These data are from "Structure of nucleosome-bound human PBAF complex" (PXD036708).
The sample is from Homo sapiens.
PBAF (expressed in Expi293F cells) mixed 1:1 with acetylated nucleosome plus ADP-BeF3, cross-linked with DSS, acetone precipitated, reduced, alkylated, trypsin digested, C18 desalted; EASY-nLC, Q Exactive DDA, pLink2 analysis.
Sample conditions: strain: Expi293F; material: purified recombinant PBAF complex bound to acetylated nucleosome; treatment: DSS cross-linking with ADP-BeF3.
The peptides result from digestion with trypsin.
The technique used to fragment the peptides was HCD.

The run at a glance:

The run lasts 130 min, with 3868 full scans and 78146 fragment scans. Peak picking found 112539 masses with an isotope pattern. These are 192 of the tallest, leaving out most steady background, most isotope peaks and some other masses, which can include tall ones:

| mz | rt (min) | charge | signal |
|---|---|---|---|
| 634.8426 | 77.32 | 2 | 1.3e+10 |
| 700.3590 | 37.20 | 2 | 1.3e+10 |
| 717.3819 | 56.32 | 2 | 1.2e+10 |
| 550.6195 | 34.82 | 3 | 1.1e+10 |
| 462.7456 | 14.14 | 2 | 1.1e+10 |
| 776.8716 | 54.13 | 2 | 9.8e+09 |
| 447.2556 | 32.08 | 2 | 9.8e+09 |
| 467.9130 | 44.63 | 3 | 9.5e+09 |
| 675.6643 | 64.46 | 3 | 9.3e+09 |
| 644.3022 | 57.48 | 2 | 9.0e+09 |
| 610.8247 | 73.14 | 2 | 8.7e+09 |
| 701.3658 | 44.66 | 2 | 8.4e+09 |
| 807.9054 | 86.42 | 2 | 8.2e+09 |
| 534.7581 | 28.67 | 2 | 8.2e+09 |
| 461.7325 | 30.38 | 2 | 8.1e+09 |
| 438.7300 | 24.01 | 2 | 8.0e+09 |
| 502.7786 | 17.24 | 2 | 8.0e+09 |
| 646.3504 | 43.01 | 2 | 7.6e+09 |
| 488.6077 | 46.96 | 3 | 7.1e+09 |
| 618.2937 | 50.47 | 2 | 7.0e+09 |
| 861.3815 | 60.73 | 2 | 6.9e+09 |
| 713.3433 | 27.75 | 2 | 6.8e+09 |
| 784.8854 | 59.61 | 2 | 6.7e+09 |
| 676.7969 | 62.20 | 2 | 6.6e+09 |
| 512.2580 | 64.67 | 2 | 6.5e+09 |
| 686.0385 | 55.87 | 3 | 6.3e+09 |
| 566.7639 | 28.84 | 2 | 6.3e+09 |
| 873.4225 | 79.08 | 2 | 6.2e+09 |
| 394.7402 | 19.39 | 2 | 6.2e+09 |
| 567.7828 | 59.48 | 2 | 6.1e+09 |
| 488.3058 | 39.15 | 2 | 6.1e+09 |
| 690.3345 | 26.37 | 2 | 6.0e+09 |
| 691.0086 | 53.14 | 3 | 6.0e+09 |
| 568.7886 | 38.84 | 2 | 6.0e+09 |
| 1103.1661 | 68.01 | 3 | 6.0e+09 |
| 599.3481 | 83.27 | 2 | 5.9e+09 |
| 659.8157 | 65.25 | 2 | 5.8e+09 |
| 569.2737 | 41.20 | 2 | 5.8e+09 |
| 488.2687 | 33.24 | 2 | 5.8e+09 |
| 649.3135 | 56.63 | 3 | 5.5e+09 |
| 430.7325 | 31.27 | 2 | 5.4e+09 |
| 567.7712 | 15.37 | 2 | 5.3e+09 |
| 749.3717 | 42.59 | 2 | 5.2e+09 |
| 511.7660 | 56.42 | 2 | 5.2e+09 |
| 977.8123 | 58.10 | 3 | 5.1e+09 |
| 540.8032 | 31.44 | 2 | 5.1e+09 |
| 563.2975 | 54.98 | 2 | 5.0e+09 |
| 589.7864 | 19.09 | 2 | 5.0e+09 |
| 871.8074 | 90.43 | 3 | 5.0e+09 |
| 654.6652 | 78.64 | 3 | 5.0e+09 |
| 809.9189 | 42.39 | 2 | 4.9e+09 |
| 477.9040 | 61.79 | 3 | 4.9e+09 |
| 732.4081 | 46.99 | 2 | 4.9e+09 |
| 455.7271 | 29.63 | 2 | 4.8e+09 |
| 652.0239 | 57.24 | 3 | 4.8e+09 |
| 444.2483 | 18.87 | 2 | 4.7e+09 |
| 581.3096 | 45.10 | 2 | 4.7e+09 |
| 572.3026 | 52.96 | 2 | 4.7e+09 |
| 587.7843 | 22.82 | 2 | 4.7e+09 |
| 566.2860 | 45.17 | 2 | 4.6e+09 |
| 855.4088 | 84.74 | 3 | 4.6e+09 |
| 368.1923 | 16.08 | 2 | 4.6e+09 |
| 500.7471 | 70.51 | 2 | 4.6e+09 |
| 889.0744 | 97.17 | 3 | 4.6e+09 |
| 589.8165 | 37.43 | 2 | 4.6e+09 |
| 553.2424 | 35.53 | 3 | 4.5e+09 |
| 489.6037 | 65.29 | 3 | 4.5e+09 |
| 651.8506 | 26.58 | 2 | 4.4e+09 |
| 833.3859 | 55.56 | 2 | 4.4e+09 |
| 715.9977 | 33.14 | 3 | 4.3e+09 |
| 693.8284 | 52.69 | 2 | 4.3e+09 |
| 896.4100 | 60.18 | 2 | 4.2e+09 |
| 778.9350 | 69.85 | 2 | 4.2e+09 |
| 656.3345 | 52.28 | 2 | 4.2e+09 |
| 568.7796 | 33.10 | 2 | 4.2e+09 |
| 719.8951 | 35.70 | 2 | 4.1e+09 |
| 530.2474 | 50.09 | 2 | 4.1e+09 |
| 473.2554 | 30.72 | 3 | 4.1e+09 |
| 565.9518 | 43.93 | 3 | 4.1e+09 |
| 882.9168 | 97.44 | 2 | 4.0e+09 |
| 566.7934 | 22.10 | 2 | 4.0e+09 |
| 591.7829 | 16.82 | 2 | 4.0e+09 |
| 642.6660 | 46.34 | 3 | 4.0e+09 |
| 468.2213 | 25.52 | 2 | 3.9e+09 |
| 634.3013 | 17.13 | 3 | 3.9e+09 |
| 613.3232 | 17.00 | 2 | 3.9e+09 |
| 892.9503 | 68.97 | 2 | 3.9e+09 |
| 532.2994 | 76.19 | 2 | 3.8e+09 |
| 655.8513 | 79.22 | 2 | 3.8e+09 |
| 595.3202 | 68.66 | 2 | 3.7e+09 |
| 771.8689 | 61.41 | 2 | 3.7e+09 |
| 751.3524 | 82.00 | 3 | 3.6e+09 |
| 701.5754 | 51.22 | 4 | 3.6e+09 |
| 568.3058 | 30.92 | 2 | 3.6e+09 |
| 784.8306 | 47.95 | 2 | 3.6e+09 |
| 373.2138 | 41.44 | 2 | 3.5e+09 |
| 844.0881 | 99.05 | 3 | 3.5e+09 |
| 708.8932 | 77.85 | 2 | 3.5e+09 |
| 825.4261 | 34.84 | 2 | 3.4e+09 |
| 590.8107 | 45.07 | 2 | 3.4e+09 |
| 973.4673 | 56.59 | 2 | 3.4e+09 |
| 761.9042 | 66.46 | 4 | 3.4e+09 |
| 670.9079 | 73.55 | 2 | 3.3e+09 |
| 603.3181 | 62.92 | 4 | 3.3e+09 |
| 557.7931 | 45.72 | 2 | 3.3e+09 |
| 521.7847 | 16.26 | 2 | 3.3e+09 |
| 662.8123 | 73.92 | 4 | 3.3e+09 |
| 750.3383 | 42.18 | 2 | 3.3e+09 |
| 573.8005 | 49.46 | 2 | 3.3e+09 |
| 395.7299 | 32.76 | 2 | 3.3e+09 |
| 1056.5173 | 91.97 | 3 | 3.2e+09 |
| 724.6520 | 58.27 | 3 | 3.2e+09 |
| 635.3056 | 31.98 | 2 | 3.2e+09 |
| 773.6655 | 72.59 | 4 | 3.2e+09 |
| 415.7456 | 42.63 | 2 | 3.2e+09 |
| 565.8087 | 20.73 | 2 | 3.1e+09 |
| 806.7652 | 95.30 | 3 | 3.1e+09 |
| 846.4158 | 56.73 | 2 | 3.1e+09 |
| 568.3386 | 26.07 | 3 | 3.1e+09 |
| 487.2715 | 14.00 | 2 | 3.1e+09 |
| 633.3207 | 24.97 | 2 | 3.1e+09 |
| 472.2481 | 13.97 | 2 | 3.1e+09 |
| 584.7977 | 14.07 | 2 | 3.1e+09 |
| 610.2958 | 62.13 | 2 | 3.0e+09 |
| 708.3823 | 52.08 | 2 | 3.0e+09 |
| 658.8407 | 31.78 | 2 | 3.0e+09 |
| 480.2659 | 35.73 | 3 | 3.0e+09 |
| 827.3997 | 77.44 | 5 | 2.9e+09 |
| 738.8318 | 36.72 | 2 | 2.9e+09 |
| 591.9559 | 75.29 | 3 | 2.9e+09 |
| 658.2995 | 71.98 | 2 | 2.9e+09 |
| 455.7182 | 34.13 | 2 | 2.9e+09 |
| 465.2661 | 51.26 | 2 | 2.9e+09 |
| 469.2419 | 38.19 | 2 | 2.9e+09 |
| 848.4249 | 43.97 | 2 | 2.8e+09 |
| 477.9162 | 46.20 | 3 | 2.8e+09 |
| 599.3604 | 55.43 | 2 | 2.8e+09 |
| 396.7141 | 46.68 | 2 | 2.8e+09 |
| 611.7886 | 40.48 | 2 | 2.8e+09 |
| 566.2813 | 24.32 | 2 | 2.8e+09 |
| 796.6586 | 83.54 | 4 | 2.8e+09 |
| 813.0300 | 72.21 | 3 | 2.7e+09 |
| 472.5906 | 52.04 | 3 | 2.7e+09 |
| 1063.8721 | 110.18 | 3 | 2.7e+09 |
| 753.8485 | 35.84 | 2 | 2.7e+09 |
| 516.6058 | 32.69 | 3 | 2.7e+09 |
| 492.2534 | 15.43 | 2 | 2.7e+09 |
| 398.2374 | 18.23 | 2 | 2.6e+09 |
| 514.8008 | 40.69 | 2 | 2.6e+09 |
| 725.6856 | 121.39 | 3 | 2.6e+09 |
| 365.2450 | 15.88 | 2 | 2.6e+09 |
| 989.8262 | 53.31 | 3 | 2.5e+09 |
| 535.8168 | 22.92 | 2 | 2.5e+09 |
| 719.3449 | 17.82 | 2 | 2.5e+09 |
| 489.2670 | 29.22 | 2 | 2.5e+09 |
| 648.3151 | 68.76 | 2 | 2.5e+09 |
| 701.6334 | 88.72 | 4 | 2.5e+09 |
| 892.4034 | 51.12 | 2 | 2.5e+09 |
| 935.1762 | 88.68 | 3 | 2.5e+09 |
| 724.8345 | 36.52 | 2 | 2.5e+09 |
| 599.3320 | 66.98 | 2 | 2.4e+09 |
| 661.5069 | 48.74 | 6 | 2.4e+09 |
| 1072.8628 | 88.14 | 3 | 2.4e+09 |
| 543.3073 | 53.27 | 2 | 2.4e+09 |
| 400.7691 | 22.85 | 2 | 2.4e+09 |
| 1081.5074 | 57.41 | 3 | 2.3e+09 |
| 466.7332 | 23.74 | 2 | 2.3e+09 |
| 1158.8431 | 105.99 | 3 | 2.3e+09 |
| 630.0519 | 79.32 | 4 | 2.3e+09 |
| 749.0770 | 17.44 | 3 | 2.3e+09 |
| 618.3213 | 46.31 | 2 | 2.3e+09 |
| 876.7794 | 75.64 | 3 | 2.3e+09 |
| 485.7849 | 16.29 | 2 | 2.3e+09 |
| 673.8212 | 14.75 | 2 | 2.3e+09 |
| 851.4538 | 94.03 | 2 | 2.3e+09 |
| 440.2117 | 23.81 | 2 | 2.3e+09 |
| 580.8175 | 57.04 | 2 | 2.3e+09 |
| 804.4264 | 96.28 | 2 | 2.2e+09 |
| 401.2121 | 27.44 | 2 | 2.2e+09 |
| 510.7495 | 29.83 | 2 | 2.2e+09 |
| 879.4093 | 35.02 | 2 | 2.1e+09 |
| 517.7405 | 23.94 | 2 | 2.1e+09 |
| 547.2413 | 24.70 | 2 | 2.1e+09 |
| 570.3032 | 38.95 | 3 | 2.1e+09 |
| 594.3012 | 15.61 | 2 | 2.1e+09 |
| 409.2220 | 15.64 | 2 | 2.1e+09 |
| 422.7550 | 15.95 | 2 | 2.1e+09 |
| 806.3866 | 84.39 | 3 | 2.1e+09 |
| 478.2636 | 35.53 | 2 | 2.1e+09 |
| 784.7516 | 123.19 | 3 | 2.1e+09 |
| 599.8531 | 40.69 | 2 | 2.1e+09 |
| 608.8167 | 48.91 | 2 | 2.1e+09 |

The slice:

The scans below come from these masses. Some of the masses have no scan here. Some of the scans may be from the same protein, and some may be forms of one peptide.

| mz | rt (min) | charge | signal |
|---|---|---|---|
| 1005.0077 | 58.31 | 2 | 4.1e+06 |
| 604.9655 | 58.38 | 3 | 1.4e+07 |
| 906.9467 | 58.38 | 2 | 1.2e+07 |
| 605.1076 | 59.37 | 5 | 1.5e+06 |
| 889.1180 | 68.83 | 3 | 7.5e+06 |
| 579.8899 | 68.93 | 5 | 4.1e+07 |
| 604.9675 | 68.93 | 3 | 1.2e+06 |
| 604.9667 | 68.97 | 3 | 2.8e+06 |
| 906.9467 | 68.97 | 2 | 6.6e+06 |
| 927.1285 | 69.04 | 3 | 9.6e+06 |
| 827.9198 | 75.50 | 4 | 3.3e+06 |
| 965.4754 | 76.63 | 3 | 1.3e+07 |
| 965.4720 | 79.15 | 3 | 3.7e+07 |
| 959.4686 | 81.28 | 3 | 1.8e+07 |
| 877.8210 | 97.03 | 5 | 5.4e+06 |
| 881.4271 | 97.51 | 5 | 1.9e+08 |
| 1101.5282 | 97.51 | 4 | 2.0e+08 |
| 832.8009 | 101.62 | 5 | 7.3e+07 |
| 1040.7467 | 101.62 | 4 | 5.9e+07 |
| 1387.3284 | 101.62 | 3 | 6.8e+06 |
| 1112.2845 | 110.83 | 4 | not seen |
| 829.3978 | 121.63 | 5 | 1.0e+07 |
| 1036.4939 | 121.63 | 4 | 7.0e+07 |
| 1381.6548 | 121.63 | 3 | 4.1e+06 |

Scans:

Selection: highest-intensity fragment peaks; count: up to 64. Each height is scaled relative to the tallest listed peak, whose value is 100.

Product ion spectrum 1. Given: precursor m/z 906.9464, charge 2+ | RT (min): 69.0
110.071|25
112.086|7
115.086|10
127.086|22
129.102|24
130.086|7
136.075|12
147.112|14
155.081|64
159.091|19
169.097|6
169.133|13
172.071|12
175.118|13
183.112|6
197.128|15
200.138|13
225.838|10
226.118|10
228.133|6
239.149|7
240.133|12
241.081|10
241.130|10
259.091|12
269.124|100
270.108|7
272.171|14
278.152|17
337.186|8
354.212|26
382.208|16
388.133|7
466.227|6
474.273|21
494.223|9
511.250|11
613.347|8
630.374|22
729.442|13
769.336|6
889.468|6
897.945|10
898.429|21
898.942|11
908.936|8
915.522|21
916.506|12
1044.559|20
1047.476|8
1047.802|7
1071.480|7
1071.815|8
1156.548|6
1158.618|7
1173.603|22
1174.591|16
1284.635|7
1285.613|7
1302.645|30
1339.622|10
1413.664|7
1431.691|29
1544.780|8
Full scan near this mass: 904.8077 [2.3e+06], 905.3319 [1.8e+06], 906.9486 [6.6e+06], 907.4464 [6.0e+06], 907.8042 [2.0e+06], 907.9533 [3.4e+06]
Matches:
  PGNLEEEEWVRPVMK (0.99)
Source protein: SWI/SNF complex subunit SMARCC2 (SMARCC2, Q8TAQ2)
Interpreted peaks:
b3	269.124
b2	155.081
y10	1302.645
y11	1431.691
a4	354.212
y1-H2O	129.102
y5	630.374
a2	127.086
y9	1173.603
parent-NH3++	898.429
y7	915.522
y4	474.273
y8	1044.559
imm(W)	159.091
y2	278.152
b4	382.208
int(PV)	197.128
y1	147.112
y6	729.442
int(PV-CO)	169.133
int(NL-CO)	200.138
int(GN)	172.071
int(EE)	259.091
b5	511.250
int(EE-H2O)	241.081
parent-H2O++	897.945
a3	241.130
b11	1339.622
b5-NH3	494.223
y5-NH3	613.347
y12	1544.780
imm(R-NH3)	112.086
y10-H2O	1284.635
y1-NH3	130.086
y10-NH3	1285.613
int(EEE)	388.133
b7	769.336
int(NL)	228.133

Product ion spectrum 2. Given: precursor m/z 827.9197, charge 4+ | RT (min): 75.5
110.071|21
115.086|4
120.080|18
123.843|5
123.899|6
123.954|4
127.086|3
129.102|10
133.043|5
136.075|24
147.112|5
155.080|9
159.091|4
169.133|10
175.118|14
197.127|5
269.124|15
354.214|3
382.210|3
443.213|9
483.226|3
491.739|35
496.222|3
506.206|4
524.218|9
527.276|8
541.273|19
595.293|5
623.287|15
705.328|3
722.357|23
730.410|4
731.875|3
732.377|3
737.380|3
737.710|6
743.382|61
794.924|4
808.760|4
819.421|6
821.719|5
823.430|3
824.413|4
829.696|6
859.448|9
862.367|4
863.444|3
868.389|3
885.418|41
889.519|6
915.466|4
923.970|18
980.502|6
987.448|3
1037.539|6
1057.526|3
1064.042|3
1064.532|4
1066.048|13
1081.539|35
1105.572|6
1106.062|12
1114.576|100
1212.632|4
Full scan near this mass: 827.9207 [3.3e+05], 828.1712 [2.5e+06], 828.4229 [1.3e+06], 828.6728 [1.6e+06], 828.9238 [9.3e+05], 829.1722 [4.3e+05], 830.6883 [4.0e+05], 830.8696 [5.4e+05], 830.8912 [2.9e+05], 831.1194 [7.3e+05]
Matches:
  NNASHVVYPVPGNLEEEEWVRPVM(ox)KRDK (0.90)
Source protein: SWI/SNF complex subunit SMARCC2 (SMARCC2, Q8TAQ2)
Interpreted peaks:
y18++	1114.576
y18+++	743.382
b8	885.418
b10	1081.539
b9++	491.739
imm(Y)	136.075
b7	722.357
imm(H)	110.071
b10++	541.273
y14++	923.970
int(PGN)	269.124
b6	623.287
y17++	1066.048
y18-NH3++	1106.062
int(PV-CO)	169.133
y1-H2O	129.102
int(PG)	155.080
b8++	443.213
y13++	859.448
b5	524.218
y18-H2O++	1105.572
y16++	1037.539
y15++	980.502
int(PV)	197.127
a6	595.293
y1	147.112
b10-NH3	1064.532
y20+++	808.760
imm(W)	159.091
y12++	794.924
y20++	1212.632
y11++	730.410
b5-H2O	506.206
int(PGNL)	382.210
int(PG-CO)	127.086
b14++ iso1	732.377
b14++	731.875
b9-NH3++	483.226
b8-NH3	868.389
y17-NH3++	1057.526
b7-NH3	705.328
parent-H2O++++	823.430

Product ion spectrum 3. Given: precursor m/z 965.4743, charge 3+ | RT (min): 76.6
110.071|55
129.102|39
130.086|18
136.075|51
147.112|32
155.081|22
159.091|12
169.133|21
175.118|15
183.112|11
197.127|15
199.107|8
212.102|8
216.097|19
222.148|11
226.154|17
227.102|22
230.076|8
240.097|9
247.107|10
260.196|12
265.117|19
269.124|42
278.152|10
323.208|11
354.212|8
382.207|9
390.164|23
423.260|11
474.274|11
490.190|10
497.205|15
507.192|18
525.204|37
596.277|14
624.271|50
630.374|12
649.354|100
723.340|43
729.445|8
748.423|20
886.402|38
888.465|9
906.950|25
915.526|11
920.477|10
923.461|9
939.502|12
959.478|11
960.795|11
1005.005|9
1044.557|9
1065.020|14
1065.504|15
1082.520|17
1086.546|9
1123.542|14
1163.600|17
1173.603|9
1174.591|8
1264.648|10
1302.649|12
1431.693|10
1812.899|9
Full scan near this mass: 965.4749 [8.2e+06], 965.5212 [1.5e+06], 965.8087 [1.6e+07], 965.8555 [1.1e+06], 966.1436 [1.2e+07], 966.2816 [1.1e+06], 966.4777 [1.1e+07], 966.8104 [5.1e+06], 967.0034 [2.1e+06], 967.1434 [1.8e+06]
Matches:
  NN(deam)ASHVVYPVPGNLEEEEWVRPVMK (0.50)
  N(deam)NASHVVYPVPGNLEEEEWVRPVMK (0.50)
Too few site-determining ions to place the modification firmly.
Source protein: SWI/SNF complex subunit SMARCC2 (SMARCC2, Q8TAQ2)
Interpreted peaks (best match):
imm(H)	110.071
imm(Y)	136.075
b6	624.271
b7	723.340
int(PGN)	269.124
y1-H2O	129.102
b8	886.402
b5	525.204
y1	147.112
y15++	906.950
int(PG)	155.081
int(PV-CO)	169.133
y1-NH3	130.086
b5-H2O	507.192
b10	1082.520
a5	497.205
b10-NH3	1065.504
int(PV)	197.127
a6	596.277
y10	1302.649
y5	630.374
imm(W)	159.091
y4	474.274
parent-H2O+++	959.478
y7	915.526
y11	1431.693
y2	278.152
y15	1812.899
y9	1173.603
y8	1044.557
y17++	1005.005
int(PGNL)	382.207
y18++	1086.546
y6	729.445
b2	230.076

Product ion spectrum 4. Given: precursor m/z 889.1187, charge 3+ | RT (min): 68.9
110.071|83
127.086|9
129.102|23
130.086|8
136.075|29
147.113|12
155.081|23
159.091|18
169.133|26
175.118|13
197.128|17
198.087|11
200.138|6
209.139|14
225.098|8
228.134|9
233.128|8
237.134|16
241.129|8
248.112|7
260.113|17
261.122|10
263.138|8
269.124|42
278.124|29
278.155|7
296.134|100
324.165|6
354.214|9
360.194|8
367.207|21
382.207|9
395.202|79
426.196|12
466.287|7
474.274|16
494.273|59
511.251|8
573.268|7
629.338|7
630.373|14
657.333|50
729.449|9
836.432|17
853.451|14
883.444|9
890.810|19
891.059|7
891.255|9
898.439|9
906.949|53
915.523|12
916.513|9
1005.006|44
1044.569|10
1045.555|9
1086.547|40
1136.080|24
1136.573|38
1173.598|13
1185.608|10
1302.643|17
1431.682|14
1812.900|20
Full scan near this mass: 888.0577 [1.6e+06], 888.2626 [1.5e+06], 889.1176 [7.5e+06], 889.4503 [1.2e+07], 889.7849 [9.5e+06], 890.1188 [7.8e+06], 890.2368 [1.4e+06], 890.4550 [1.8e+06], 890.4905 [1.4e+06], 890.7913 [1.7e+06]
Against scan 1, the neutral mass is about 852.46 Da heavier. Shared peaks include scan 1's y4, y5, y6, y7, y8, y9, y10 and y11.
Matches:
  ASHVVYPVPGNLEEEEWVRPVMK (0.99)
Source protein: SWI/SNF complex subunit SMARCC2 (SMARCC2, Q8TAQ2)
Interpreted peaks:
b3	296.134
imm(H)	110.071
b4	395.202
b5	494.273
y15++	906.949
b6	657.333
y17++	1005.006
int(PGN)	269.124
y18++	1086.547
b20-NH3++	1136.573
imm(Y)	136.075
b3-H2O	278.124
int(PV-CO)	169.133
y19++	1136.080
y1-H2O	129.102
int(PG)	155.081
a4	367.207
y15	1812.900
imm(W)	159.091
y10	1302.643
int(PV)	197.128
y21+++	836.432
int(HV)	237.134
y4	474.274
b8	853.451
y5	630.373
y11	1431.682
int(HV-CO)	209.139
y9	1173.598
y1	147.113
y7	915.523
y8	1044.569
y2-NH3	261.122
y20++	1185.608
y15-NH3++	898.439
y6	729.449
int(PGNL)	382.207
parent-NH3+++	883.444
int(NL)	228.134
int(PG-CO)	127.086
int(SH)	225.098
int(VY)	263.138
int(PGNLE)	511.251
y1-NH3	130.086
y3-NH3	360.194
y2	278.155
a6	629.338
int(NL-CO)	200.138
int(SHV)	324.165

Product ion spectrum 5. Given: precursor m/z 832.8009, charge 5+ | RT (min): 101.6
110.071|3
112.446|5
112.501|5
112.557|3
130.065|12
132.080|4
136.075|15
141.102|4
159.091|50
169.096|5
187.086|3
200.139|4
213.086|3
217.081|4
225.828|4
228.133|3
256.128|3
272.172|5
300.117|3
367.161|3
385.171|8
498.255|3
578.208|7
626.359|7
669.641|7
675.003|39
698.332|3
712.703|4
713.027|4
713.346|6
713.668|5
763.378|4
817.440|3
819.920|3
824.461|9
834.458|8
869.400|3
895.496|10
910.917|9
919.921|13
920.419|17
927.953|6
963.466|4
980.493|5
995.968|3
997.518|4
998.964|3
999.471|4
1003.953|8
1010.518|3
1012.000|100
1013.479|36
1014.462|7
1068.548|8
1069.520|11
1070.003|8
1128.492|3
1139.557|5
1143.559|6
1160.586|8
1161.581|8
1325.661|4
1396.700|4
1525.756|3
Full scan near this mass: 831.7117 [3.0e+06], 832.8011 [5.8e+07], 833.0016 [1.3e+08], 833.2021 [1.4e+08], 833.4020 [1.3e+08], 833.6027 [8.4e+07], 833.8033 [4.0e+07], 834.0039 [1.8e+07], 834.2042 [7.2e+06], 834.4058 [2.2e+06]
Matches:
  QVLLHWGYYPDSYDTWIPASEIEASVEDAPTPEKPR (0.99)
Source protein: SWI/SNF complex subunit SMARCC2 (SMARCC2, Q8TAQ2)
Interpreted peaks:
y19++	1012.000
imm(W)	159.091
y19+++	675.003
b15++ iso1	920.419
imm(Y)	136.075
b15++	919.921
y8	895.496
y7	824.461
b15-H2O++	910.917
b7	834.458
b16-H2O++	1003.953
y21++	1161.581
y20++	1068.548
int(PASE)	385.171
b9	1160.586
y5	626.359
int(PDSYD)	578.208
b9-NH3	1143.559
y17++	927.953
y2	272.172
b8-NH3	980.493
int(PA)	169.096
y10	1139.557
b8	997.518
int(PA-CO)	141.102
y20+++	712.703
int(DT)	217.081
y14++	763.378
y13	1396.700
y12	1325.661
a2	200.139
y18++	963.466
int(PAS)	256.128
b14++	869.400
int(PDS)	300.117
y9	1010.518
y14	1525.756
int(PD)	213.086
int(PASEI)	498.255
b2	228.133
y15++	819.920
imm(H)	110.071
b7-NH3	817.440

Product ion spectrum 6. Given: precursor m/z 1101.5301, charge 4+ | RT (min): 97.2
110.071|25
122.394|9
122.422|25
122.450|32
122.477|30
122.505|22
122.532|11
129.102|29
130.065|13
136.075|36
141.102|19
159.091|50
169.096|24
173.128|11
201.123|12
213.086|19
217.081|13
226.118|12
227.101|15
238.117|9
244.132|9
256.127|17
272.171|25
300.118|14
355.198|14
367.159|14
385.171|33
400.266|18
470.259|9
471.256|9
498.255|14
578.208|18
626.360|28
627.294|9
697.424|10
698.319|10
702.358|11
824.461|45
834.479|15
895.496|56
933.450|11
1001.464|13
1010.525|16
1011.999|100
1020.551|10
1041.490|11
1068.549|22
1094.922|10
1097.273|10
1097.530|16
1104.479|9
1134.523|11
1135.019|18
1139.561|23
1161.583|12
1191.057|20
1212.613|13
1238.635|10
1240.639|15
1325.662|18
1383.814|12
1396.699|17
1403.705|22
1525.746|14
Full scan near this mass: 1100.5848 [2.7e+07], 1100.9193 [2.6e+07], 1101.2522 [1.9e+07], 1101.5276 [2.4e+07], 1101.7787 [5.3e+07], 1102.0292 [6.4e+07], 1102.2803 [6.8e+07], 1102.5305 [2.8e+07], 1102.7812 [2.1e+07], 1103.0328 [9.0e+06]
Against scan 5, this peptide measures about 243.12 Da heavier. Shared peaks include that scan's y9, y10, y12, y13, y14, y19++, y20++ and y21++. Moved by the same mass, divided by the ion's charge: that scan's b2 to 471.256 (b4 here), b8 to 1240.639 (b10 here), b9 to 1403.705 (b11 here), b15++ to 1041.490 (b17++ here).
Matches:
  DKQVLLHWGYYPDSYDTWIPASEIEASVEDAPTPEKPR (0.98)
Source protein: SWI/SNF complex subunit SMARCC2 (SMARCC2, Q8TAQ2)
Interpreted peaks:
y19++	1011.999
y8	895.496
imm(W)	159.091
y7	824.461
imm(Y)	136.075
int(PASE)	385.171
y5	626.360
y2	272.171
imm(H)	110.071
int(PA)	169.096
y10	1139.561
b11	1403.705
y20++	1068.549
b19++	1191.057
int(PD)	213.086
int(PA-CO)	141.102
b18++ iso1	1135.019
y12	1325.662
int(PDSYD)	578.208
y3	400.266
int(PAS)	256.127
y13	1396.699
parent-NH3++++ iso1	1097.530
y9	1010.525
b10	1240.639
b7	834.479
b2-NH3	227.101
y14	1525.746
y6-H2O++	355.198
int(PDS)	300.118
int(PASEI)	498.255
int(DT)	217.081
y21++	1161.583
b2-H2O	226.118
b15++	933.450
b18++	1134.523
b11++	702.358
b17++	1041.490
b6	697.424
y11	1238.635
parent-NH3++++	1097.273
b8	1020.551
b4	471.256
int(PASEIE)	627.294
int(PAS-H2O)	238.117
b2	244.132

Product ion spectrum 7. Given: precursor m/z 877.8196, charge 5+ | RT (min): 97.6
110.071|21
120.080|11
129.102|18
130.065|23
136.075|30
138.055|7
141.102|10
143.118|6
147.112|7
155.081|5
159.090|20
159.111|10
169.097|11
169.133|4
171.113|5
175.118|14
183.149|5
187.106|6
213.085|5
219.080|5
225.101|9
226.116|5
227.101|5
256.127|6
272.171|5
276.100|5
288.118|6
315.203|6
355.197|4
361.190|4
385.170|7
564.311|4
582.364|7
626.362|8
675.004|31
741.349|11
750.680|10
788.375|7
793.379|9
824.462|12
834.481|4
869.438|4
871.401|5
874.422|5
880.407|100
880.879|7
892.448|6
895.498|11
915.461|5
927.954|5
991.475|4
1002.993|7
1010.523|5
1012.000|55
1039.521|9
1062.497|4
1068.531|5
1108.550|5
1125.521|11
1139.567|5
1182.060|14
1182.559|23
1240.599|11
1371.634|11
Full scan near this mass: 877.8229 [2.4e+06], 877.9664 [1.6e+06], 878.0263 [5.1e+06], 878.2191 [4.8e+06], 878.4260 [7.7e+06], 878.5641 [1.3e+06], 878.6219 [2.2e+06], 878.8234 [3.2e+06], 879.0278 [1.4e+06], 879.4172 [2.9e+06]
Matches:
  DKQVLLHWGYYPDSYD(-h2o)TWIPASEIEASVEDAPTPEKPR (0.10)
  DKQVLLHWGYYPD(-h2o)SYDTWIPASEIEASVEDAPTPEKPR (0.10)
  DKQVLLHWGYYPDSYDT(-h2o)WIPASEIEASVEDAPTPEKPR (0.10)
  DKQVLLHWGYYPDS(-h2o)YDTWIPASEIEASVEDAPTPEKPR (0.05)
  other (0.65)
Too few site-determining ions to place the modification firmly.
Source protein: SWI/SNF complex subunit SMARCC2 (SMARCC2, Q8TAQ2), if the peptide is right
Interpreted peaks (best match):
y19++	1012.000
y19+++	675.004
imm(Y)	136.075
b19++ iso1	1182.559
imm(H)	110.071
imm(W)	159.090
b19++	1182.060
y1	175.118
y7	824.462
b18++	1125.521
int(PA)	169.097
y8	895.498
int(PA-CO)	141.102
int(SV-CO)	159.111
b18+++	750.680
y5	626.362
y19-H2O++	1002.993
int(PASE)	385.170
b19+++	788.375
int(ASE)	288.118
int(PAS)	256.127
int(SV)	187.106
parent-NH3^5	874.422
y2	272.171
b2-H2O	226.116
y10	1139.567
y17++	927.954
b2-NH3	227.101
int(PD)	213.085
y9	1010.523
b7	834.481
int(PEK)	355.197

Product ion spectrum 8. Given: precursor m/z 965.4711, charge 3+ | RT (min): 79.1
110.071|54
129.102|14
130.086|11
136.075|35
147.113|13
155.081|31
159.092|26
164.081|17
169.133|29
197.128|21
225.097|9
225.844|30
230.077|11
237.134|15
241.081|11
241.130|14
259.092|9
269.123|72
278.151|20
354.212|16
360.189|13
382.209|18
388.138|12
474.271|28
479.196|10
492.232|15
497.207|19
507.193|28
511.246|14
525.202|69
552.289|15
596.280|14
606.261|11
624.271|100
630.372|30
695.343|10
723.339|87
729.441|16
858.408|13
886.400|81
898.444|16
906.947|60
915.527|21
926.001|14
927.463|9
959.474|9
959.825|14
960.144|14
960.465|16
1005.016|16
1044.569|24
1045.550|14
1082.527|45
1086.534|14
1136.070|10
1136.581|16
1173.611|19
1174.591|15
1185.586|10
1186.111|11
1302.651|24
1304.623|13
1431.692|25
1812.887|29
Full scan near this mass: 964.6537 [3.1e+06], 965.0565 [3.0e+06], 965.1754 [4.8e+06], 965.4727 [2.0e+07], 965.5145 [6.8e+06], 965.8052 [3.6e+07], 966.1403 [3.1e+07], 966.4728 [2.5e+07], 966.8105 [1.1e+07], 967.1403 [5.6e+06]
Relative to scan 4, the neutral mass is about 229.06 Da heavier. The peaks in common include that scan's y9, y10, y11, y15, y15++, y17++, y18++ and y19++. Shifted by that mass: that scan's b3 to 525.202 (b5 here), b4 to 624.271 (b6 here), b5 to 723.339 (b7 here), b6 to 886.400 (b8 here), b8 to 1082.527 (b10 here).
Matches:
  N(deam)NASHVVYPVPGNLEEEEWVRPVMK (0.65)
  NN(deam)ASHVVYPVPGNLEEEEWVRPVMK (0.35)
Too few site-determining ions to place the modification firmly.
Source protein: SWI/SNF complex subunit SMARCC2 (SMARCC2, Q8TAQ2)
Interpreted peaks (best match):
b6	624.271
b7	723.339
b8	886.400
int(PGN)	269.123
b5	525.202
y15++	906.947
imm(H)	110.071
b10	1082.527
imm(Y)	136.075
int(PG)	155.081
y5	630.372
y15	1812.887
int(PV-CO)	169.133
y4	474.271
b5-H2O	507.193
imm(W)	159.092
y11	1431.692
y10	1302.651
y8	1044.569
int(PV)	197.128
y7	915.527
y2	278.151
y9	1173.611
a5	497.207
int(PGNL)	382.209
y6	729.441
y17++	1005.016
y15-NH3++	898.444
y19++ iso1	1136.581
int(HV)	237.134
b9++	492.232
y1-H2O	129.102
a6	596.280
y18++	1086.534
int(PGNLE)	511.246
y14++	858.408
y1	147.113
y3-NH3	360.189
b6-H2O	606.261
y1-NH3	130.086
b2	230.077
int(EE-H2O)	241.081
a7	695.343
y19++	1136.070
int(EE)	259.092
parent-H2O+++	959.474
int(SH)	225.097

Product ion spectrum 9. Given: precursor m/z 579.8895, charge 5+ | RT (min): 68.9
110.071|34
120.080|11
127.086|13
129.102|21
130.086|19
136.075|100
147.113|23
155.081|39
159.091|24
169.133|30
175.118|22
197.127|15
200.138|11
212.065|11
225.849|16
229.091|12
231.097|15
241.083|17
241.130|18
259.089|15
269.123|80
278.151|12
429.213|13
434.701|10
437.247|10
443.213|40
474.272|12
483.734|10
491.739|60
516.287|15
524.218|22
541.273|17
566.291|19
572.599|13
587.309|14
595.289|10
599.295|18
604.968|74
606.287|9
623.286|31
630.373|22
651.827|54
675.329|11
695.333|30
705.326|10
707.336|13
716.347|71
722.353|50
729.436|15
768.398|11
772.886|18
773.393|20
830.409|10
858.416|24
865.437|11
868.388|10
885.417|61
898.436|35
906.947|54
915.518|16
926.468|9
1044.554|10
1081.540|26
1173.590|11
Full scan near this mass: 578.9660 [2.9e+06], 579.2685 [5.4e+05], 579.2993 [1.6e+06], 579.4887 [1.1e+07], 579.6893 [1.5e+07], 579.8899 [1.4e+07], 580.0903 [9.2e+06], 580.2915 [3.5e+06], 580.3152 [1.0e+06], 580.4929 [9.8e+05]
Matches:
  NNASHVVYPVPGNLEEEEWVRPVMK with an M+2 precursor (0.99)
Source protein: SWI/SNF complex subunit SMARCC2 (SMARCC2, Q8TAQ2)
Interpreted peaks:
imm(Y)	136.075
int(PGN)	269.123
y15+++	604.968
y11++	716.347
b8	885.417
b9++	491.739
y15++	906.947
y10++	651.827
b7	722.353
b8++	443.213
int(PG)	155.081
y15-NH3++	898.436
imm(H)	110.071
b6	623.286
int(PV-CO)	169.133
b10	1081.540
imm(W)	159.091
y14++	858.416
y1	147.113
y5	630.373
b5	524.218
y1-H2O	129.102
y12++ iso1	773.393
y1-NH3	130.086
y12++	772.886
b10++	541.273
int(EE-H2O)	241.083
y7	915.518
int(EE)	259.089
int(PV)	197.127
y6	729.436
int(EE-CO)	231.097
y9++	587.309
int(PG-CO)	127.086
y11-H2O++	707.336
y4	474.272
y2	278.151
b2	229.091
y22+++	865.437
b2-NH3	212.065
b13++	675.329
y9	1173.590
b7-NH3	705.326
b8-NH3	868.388
b8-NH3++	434.701
y8	1044.554
a6	595.289

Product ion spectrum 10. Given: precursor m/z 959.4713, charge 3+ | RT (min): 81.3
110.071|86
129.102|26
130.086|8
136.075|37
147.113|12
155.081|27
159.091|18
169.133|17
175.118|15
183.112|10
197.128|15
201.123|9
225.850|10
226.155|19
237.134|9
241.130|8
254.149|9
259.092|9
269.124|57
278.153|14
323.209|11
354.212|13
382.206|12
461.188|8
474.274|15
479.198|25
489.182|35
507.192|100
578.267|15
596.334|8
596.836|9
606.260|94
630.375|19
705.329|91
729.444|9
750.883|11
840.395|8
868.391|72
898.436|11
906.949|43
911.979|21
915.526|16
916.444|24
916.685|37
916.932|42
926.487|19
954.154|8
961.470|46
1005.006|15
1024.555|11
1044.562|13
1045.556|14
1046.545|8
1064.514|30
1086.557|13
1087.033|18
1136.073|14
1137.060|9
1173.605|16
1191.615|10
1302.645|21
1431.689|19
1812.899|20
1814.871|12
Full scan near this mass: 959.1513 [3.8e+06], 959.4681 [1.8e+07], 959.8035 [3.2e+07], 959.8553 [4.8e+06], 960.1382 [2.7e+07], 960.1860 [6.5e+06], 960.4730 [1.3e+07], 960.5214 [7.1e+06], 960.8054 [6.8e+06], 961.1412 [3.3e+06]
Matches:
  N(-nh3)NASHVVYPVPGNLEEEEWVRPVMK (0.35)
  NN(-nh3)ASHVVYPVPGNLEEEEWVRPVMK (0.35)
  other (0.30)
Too few site-determining ions to place the modification firmly.
Source protein: SWI/SNF complex subunit SMARCC2 (SMARCC2, Q8TAQ2), if the peptide is right
Interpreted peaks (best match):
b5	507.192
b6	606.260
b7	705.329
imm(H)	110.071
b8	868.391
int(PGN)	269.124
y15++	906.949
b17++	916.932
imm(Y)	136.075
b5-H2O	489.182
b10	1064.514
int(PG)	155.081
y1-H2O	129.102
a5	479.198
y10	1302.645
y15	1812.899
y5	630.375
y11	1431.689
imm(W)	159.091
int(PV-CO)	169.133
y9	1173.605
y7	915.526
a6	578.267
int(PV)	197.128
y17++	1005.006
y4	474.274
y2	278.153
y19++	1136.073
y8	1044.562
y1	147.113
int(PGNL)	382.206
y15-NH3++	898.436
int(EE)	259.092
y6	729.444
int(VPG)	254.149
int(HV)	237.134
y1-NH3	130.086
a8	840.395

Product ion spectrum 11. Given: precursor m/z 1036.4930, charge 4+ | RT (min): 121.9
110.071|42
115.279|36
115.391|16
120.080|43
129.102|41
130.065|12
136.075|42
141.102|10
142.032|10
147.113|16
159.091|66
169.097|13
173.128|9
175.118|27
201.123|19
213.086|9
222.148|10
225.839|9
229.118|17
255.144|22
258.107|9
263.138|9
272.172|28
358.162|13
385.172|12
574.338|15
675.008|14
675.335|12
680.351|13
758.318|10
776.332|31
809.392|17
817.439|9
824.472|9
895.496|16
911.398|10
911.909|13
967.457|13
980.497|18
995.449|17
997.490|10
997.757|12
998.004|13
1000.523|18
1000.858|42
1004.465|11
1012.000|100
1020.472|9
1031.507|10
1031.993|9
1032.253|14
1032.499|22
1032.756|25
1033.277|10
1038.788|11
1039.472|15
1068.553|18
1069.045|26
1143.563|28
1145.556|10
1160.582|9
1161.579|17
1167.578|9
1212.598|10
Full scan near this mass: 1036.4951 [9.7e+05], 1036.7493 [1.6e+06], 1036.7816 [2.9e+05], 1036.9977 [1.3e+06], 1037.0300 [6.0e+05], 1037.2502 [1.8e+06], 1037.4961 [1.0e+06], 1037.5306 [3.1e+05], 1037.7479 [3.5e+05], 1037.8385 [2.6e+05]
Compared with scan 5, the neutral mass is about 17.03 Da lighter. The peaks in common include scan 5's y2, y7, y8, y19++, y19+++, y20++ and y21++. Moved by the same mass, divided by the ion's charge: scan 5's b7 to 817.439, b8 to 980.497, b9 to 1143.563, b15++ to 911.398.
Matches:
  (pyro)-QVLLHWGYYPDSYDTWIPASEIEASVEDAPTPEKPR (0.90)
Source protein: SWI/SNF complex subunit SMARCC2 (SMARCC2, Q8TAQ2)
Interpreted peaks:
y19++	1012.000
imm(W)	159.091
imm(Y)	136.075
imm(H)	110.071
b9	1143.563
y2	272.172
y1	175.118
parent-NH3++++ iso2	1032.756
parent-NH3++++ iso1	1032.499
y2-NH3	255.144
int(VE-CO)	201.123
y20++	1068.553
b8	980.497
b16-H2O++	995.449
int(VE)	229.118
y21++	1161.579
y8	895.496
b5	574.338
y19+++	675.008
parent-NH3++++	1032.253
int(PA)	169.097
int(PASE)	385.172
b16++	1004.465
int(PA-CO)	141.102
b15++	911.398
int(PD)	213.086
parent-H2O++++	1031.993
y7	824.472
b7	817.439

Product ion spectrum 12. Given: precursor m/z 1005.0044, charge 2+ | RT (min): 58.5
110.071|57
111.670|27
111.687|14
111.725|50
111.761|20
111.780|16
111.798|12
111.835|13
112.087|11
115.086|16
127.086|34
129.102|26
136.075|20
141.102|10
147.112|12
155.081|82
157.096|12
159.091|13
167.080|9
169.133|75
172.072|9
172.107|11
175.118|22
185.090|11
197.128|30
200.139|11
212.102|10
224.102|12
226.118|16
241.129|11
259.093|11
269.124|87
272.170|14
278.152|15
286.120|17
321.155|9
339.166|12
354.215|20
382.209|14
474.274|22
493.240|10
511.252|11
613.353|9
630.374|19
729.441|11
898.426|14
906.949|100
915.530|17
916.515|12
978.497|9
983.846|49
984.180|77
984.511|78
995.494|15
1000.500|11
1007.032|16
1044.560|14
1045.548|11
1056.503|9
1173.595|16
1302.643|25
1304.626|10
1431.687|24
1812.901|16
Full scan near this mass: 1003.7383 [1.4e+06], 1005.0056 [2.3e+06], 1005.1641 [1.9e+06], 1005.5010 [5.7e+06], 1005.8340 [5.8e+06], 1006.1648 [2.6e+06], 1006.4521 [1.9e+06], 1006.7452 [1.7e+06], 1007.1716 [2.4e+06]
Relative to scan 1, the neutral mass is about 196.12 Da heavier. Shared peaks include that scan's y2, y4, y5, y6, y8, y9, y10 and y11.
Matches:
  PVPGNLEEEEWVRPVMK (0.99)
Source protein: SWI/SNF complex subunit SMARCC2 (SMARCC2, Q8TAQ2)
Interpreted peaks:
y15++	906.949
int(PGN)	269.124
a2	169.133
b2	197.128
y1-H2O	129.102
y10	1302.643
y11	1431.687
y4	474.274
y5	630.374
y9	1173.595
y15	1812.901
y2	278.152
y8	1044.560
int(PGNL)	382.209
y15-NH3++	898.426
imm(W)	159.091
y1	147.112
y6	729.441
imm(R-NH3)	112.087
int(PGNLE)	511.252
y5-NH3	613.353

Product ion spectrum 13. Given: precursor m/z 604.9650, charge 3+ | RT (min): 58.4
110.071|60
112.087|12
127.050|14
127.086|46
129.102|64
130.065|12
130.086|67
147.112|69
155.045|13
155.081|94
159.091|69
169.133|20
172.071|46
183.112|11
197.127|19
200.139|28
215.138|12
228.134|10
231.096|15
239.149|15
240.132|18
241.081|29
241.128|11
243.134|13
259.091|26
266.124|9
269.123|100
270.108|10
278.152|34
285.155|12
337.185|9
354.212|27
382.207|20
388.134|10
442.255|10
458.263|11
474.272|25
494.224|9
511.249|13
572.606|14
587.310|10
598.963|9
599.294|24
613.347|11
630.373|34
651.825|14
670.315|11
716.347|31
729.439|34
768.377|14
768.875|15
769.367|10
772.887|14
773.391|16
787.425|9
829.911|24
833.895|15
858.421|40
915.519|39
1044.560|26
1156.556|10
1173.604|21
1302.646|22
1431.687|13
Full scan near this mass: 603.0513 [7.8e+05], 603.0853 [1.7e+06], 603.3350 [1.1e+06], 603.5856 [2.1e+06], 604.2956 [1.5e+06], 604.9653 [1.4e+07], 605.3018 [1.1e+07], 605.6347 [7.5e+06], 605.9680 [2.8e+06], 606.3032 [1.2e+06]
Same neutral mass as scan 1, at another charge, but 11 min earlier. Recurring here: scan 1's y4, y5, y6, y7, y8, y9, y10 and y11.
Matches:
  PGNLEEEEWVRPVMK (0.99)
Source protein: SWI/SNF complex subunit SMARCC2 (SMARCC2, Q8TAQ2)
Interpreted peaks:
b3	269.123
b2	155.081
y1	147.112
imm(W)	159.091
y1-NH3	130.086
y1-H2O	129.102
a2	127.086
int(GN)	172.071
y14++	858.421
y7	915.519
y2	278.152
y6	729.439
y5	630.373
y11++	716.347
int(EE-H2O)	241.081
int(NL-CO)	200.139
a4	354.212
y8	1044.560
int(EE)	259.091
y4	474.272
y13++	829.911
parent-NH3+++	599.294
y10	1302.646
y9	1173.604
b4	382.207
int(PV-CO)	169.133
int(PV)	197.127
y12++ iso1	773.391
b13++ iso1	768.875
b14++	833.895
int(EE-CO)	231.096
y12++	772.887
y10++	651.825
b13++	768.377
int(LE)	243.134
y11	1431.687
b5	511.249
imm(R-NH3)	112.087
int(GNL)	285.155
int(LE-CO)	215.138
b11++	670.315
a3	241.128
y7++	458.263
y5-NH3	613.347
int(NL)	228.134
int(WVR)	442.255
y9++	587.310
int(EEE)	388.134
parent-H2O+++	598.963
b5-NH3	494.224

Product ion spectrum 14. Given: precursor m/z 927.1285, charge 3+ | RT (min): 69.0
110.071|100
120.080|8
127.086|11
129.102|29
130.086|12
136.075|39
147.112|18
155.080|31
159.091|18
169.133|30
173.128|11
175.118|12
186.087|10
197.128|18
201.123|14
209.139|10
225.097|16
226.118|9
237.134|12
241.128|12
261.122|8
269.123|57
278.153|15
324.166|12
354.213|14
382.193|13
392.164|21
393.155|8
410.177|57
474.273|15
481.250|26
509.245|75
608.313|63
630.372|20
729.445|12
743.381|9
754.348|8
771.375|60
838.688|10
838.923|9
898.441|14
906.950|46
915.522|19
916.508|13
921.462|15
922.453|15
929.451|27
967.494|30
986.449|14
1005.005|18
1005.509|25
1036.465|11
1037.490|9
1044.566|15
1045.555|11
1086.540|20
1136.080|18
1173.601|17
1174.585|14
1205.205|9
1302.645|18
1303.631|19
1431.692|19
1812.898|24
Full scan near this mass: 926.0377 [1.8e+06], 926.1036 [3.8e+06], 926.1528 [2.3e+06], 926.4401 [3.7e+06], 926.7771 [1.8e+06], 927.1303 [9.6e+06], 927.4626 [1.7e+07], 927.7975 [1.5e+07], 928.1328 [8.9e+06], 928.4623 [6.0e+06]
Relative to scan 4, the neutral mass is about 114.03 Da heavier. The peaks in common include that scan's y9, y10, y11, y15, y15++, y17++, y18++ and y19++. Shifted by that mass: that scan's b4 to 509.245 (b5 here), b5 to 608.313 (b6 here), b6 to 771.375 (b7 here), b8 to 967.494 (b9 here).
Matches:
  NASHVVYPVPGNLEEEEWVRPVMK (0.99)
Source protein: SWI/SNF complex subunit SMARCC2 (SMARCC2, Q8TAQ2)
Interpreted peaks:
imm(H)	110.071
b5	509.245
b6	608.313
b7	771.375
int(PGN)	269.123
b4	410.177
y15++	906.950
imm(Y)	136.075
int(PG)	155.080
b9	967.494
int(PV-CO)	169.133
y1-H2O	129.102
a5	481.250
y17++ iso1	1005.509
y15	1812.898
b4-H2O	392.164
y18++	1086.540
y5	630.372
y7	915.522
y11	1431.692
y10	1302.645
y1	147.112
imm(W)	159.091
y17++	1005.005
y19++	1136.080
int(PV)	197.128
y9	1173.601
int(SH)	225.097
y4	474.273
parent-NH3+++	921.462
y8	1044.566
y2	278.153
y15-NH3++	898.441
int(SHV)	324.166
y6	729.445
int(HV)	237.134
y1-NH3	130.086
int(PG-CO)	127.086
int(HV-CO)	209.139
b2	186.087
a7	743.381
b7-NH3	754.348
y2-NH3	261.122
b4-NH3	393.155

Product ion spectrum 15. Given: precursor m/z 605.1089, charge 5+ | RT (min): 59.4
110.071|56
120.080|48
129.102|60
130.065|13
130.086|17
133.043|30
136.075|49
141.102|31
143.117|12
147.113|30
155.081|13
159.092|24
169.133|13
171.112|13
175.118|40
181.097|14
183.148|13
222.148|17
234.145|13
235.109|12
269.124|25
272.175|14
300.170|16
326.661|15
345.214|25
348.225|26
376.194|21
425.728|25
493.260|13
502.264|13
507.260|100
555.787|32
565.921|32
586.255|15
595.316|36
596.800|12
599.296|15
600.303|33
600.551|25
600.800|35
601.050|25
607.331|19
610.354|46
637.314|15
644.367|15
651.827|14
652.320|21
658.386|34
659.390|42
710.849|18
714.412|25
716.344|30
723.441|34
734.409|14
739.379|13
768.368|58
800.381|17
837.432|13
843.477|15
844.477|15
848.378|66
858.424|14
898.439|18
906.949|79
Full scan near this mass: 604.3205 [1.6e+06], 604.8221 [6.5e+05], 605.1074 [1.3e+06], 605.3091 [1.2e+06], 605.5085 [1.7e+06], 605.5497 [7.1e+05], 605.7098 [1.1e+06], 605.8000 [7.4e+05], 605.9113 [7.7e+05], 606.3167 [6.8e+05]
Against scan 14, this peptide measures about 242.14 Da heavier. Recurring here: scan 14's y1 and y15++. Shifted by that mass: that scan's b4 to 652.320 (b6 here).
Matches:
  KNNASHVVYPVPGNLEEEEWVRPVMK (0.90)
Source protein: SWI/SNF complex subunit SMARCC2 (SMARCC2, Q8TAQ2)
Interpreted peaks:
b9++	507.260
y15++	906.949
y1-H2O	129.102
imm(H)	110.071
imm(Y)	136.075
b10++	555.787
y11++	716.344
y1	147.113
b8++	425.728
int(PGN)	269.124
imm(W)	159.092
b6	652.320
b7++	376.194
y15-NH3++	898.439
y1-NH3	130.086
b6++	326.661
y14++	858.424
y10++	651.827
b14++	739.379

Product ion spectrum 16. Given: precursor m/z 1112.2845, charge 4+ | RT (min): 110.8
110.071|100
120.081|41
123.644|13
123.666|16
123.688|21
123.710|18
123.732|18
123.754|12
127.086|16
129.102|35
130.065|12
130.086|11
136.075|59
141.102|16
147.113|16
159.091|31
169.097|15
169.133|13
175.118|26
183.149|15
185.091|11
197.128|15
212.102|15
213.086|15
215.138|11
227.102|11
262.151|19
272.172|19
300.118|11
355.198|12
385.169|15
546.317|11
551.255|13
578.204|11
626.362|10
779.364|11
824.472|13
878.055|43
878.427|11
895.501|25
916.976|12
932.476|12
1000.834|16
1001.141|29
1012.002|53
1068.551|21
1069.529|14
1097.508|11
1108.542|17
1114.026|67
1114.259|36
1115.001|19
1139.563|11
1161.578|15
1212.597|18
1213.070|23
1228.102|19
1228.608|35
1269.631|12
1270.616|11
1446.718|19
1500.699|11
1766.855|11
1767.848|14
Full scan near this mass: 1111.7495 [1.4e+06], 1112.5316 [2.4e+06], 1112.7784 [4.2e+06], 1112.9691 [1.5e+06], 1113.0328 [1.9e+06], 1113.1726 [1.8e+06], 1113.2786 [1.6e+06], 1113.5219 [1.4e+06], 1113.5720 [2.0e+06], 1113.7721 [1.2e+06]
Matches: unassigned

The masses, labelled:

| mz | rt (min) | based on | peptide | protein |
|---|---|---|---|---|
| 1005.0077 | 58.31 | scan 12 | PVPGNLEEEEWVRPVMK | SMARCC2 |
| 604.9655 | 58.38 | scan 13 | PGNLEEEEWVRPVMK | SMARCC2 |
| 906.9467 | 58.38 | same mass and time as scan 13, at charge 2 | PGNLEEEEWVRPVMK | SMARCC2 |
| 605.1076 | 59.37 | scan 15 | KNNASHVVYPVPGNLEEEEWVRPVMK | SMARCC2 |
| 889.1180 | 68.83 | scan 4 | ASHVVYPVPGNLEEEEWVRPVMK | SMARCC2 |
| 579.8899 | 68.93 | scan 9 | NNASHVVYPVPGNLEEEEWVRPVMK with an M+2 precursor | SMARCC2 |
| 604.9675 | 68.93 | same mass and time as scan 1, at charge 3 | PGNLEEEEWVRPVMK | SMARCC2 |
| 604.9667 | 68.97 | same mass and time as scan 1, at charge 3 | PGNLEEEEWVRPVMK | SMARCC2 |
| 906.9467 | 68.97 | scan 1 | PGNLEEEEWVRPVMK | SMARCC2 |
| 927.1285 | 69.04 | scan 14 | NASHVVYPVPGNLEEEEWVRPVMK | SMARCC2 |
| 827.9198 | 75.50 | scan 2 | NNASHVVYPVPGNLEEEEWVRPVM(ox)KRDK | SMARCC2 |
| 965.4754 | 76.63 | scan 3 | NN(deam)ASHVVYPVPGNLEEEEWVRPVMK (site uncertain) | SMARCC2 |
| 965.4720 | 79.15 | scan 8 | N(deam)NASHVVYPVPGNLEEEEWVRPVMK (site uncertain) | SMARCC2 |
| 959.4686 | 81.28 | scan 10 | N(-nh3)NASHVVYPVPGNLEEEEWVRPVMK (only a guess) | SMARCC2, if the peptide is right |
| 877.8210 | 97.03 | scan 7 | DKQVLLHWGYYPDSYD(-h2o)TWIPASEIEASVEDAPTPEKPR (only a guess) | SMARCC2, if the peptide is right |
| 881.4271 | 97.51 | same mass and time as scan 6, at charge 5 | DKQVLLHWGYYPDSYDTWIPASEIEASVEDAPTPEKPR | SMARCC2 |
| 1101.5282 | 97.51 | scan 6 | DKQVLLHWGYYPDSYDTWIPASEIEASVEDAPTPEKPR | SMARCC2 |
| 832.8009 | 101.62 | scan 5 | QVLLHWGYYPDSYDTWIPASEIEASVEDAPTPEKPR | SMARCC2 |
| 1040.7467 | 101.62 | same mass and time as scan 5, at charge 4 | QVLLHWGYYPDSYDTWIPASEIEASVEDAPTPEKPR | SMARCC2 |
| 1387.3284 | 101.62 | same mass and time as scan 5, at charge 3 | QVLLHWGYYPDSYDTWIPASEIEASVEDAPTPEKPR | SMARCC2 |
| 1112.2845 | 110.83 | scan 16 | not assigned | - |
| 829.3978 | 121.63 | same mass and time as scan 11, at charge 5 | (pyro)-QVLLHWGYYPDSYDTWIPASEIEASVEDAPTPEKPR | SMARCC2 |
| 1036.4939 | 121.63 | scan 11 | (pyro)-QVLLHWGYYPDSYDTWIPASEIEASVEDAPTPEKPR | SMARCC2 |
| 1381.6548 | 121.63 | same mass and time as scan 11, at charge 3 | (pyro)-QVLLHWGYYPDSYDTWIPASEIEASVEDAPTPEKPR | SMARCC2 |

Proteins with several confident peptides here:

- Scans 1, 2, 3, 4, 5, 6, 8, 9, 11, 12, 13, 14 and 15: 9 peptides of SWI/SNF complex subunit SMARCC2 (SMARCC2, Q8TAQ2). These scans cover residues 171-235 of its 1214 residues. Scans 7 and 10 may belong here too.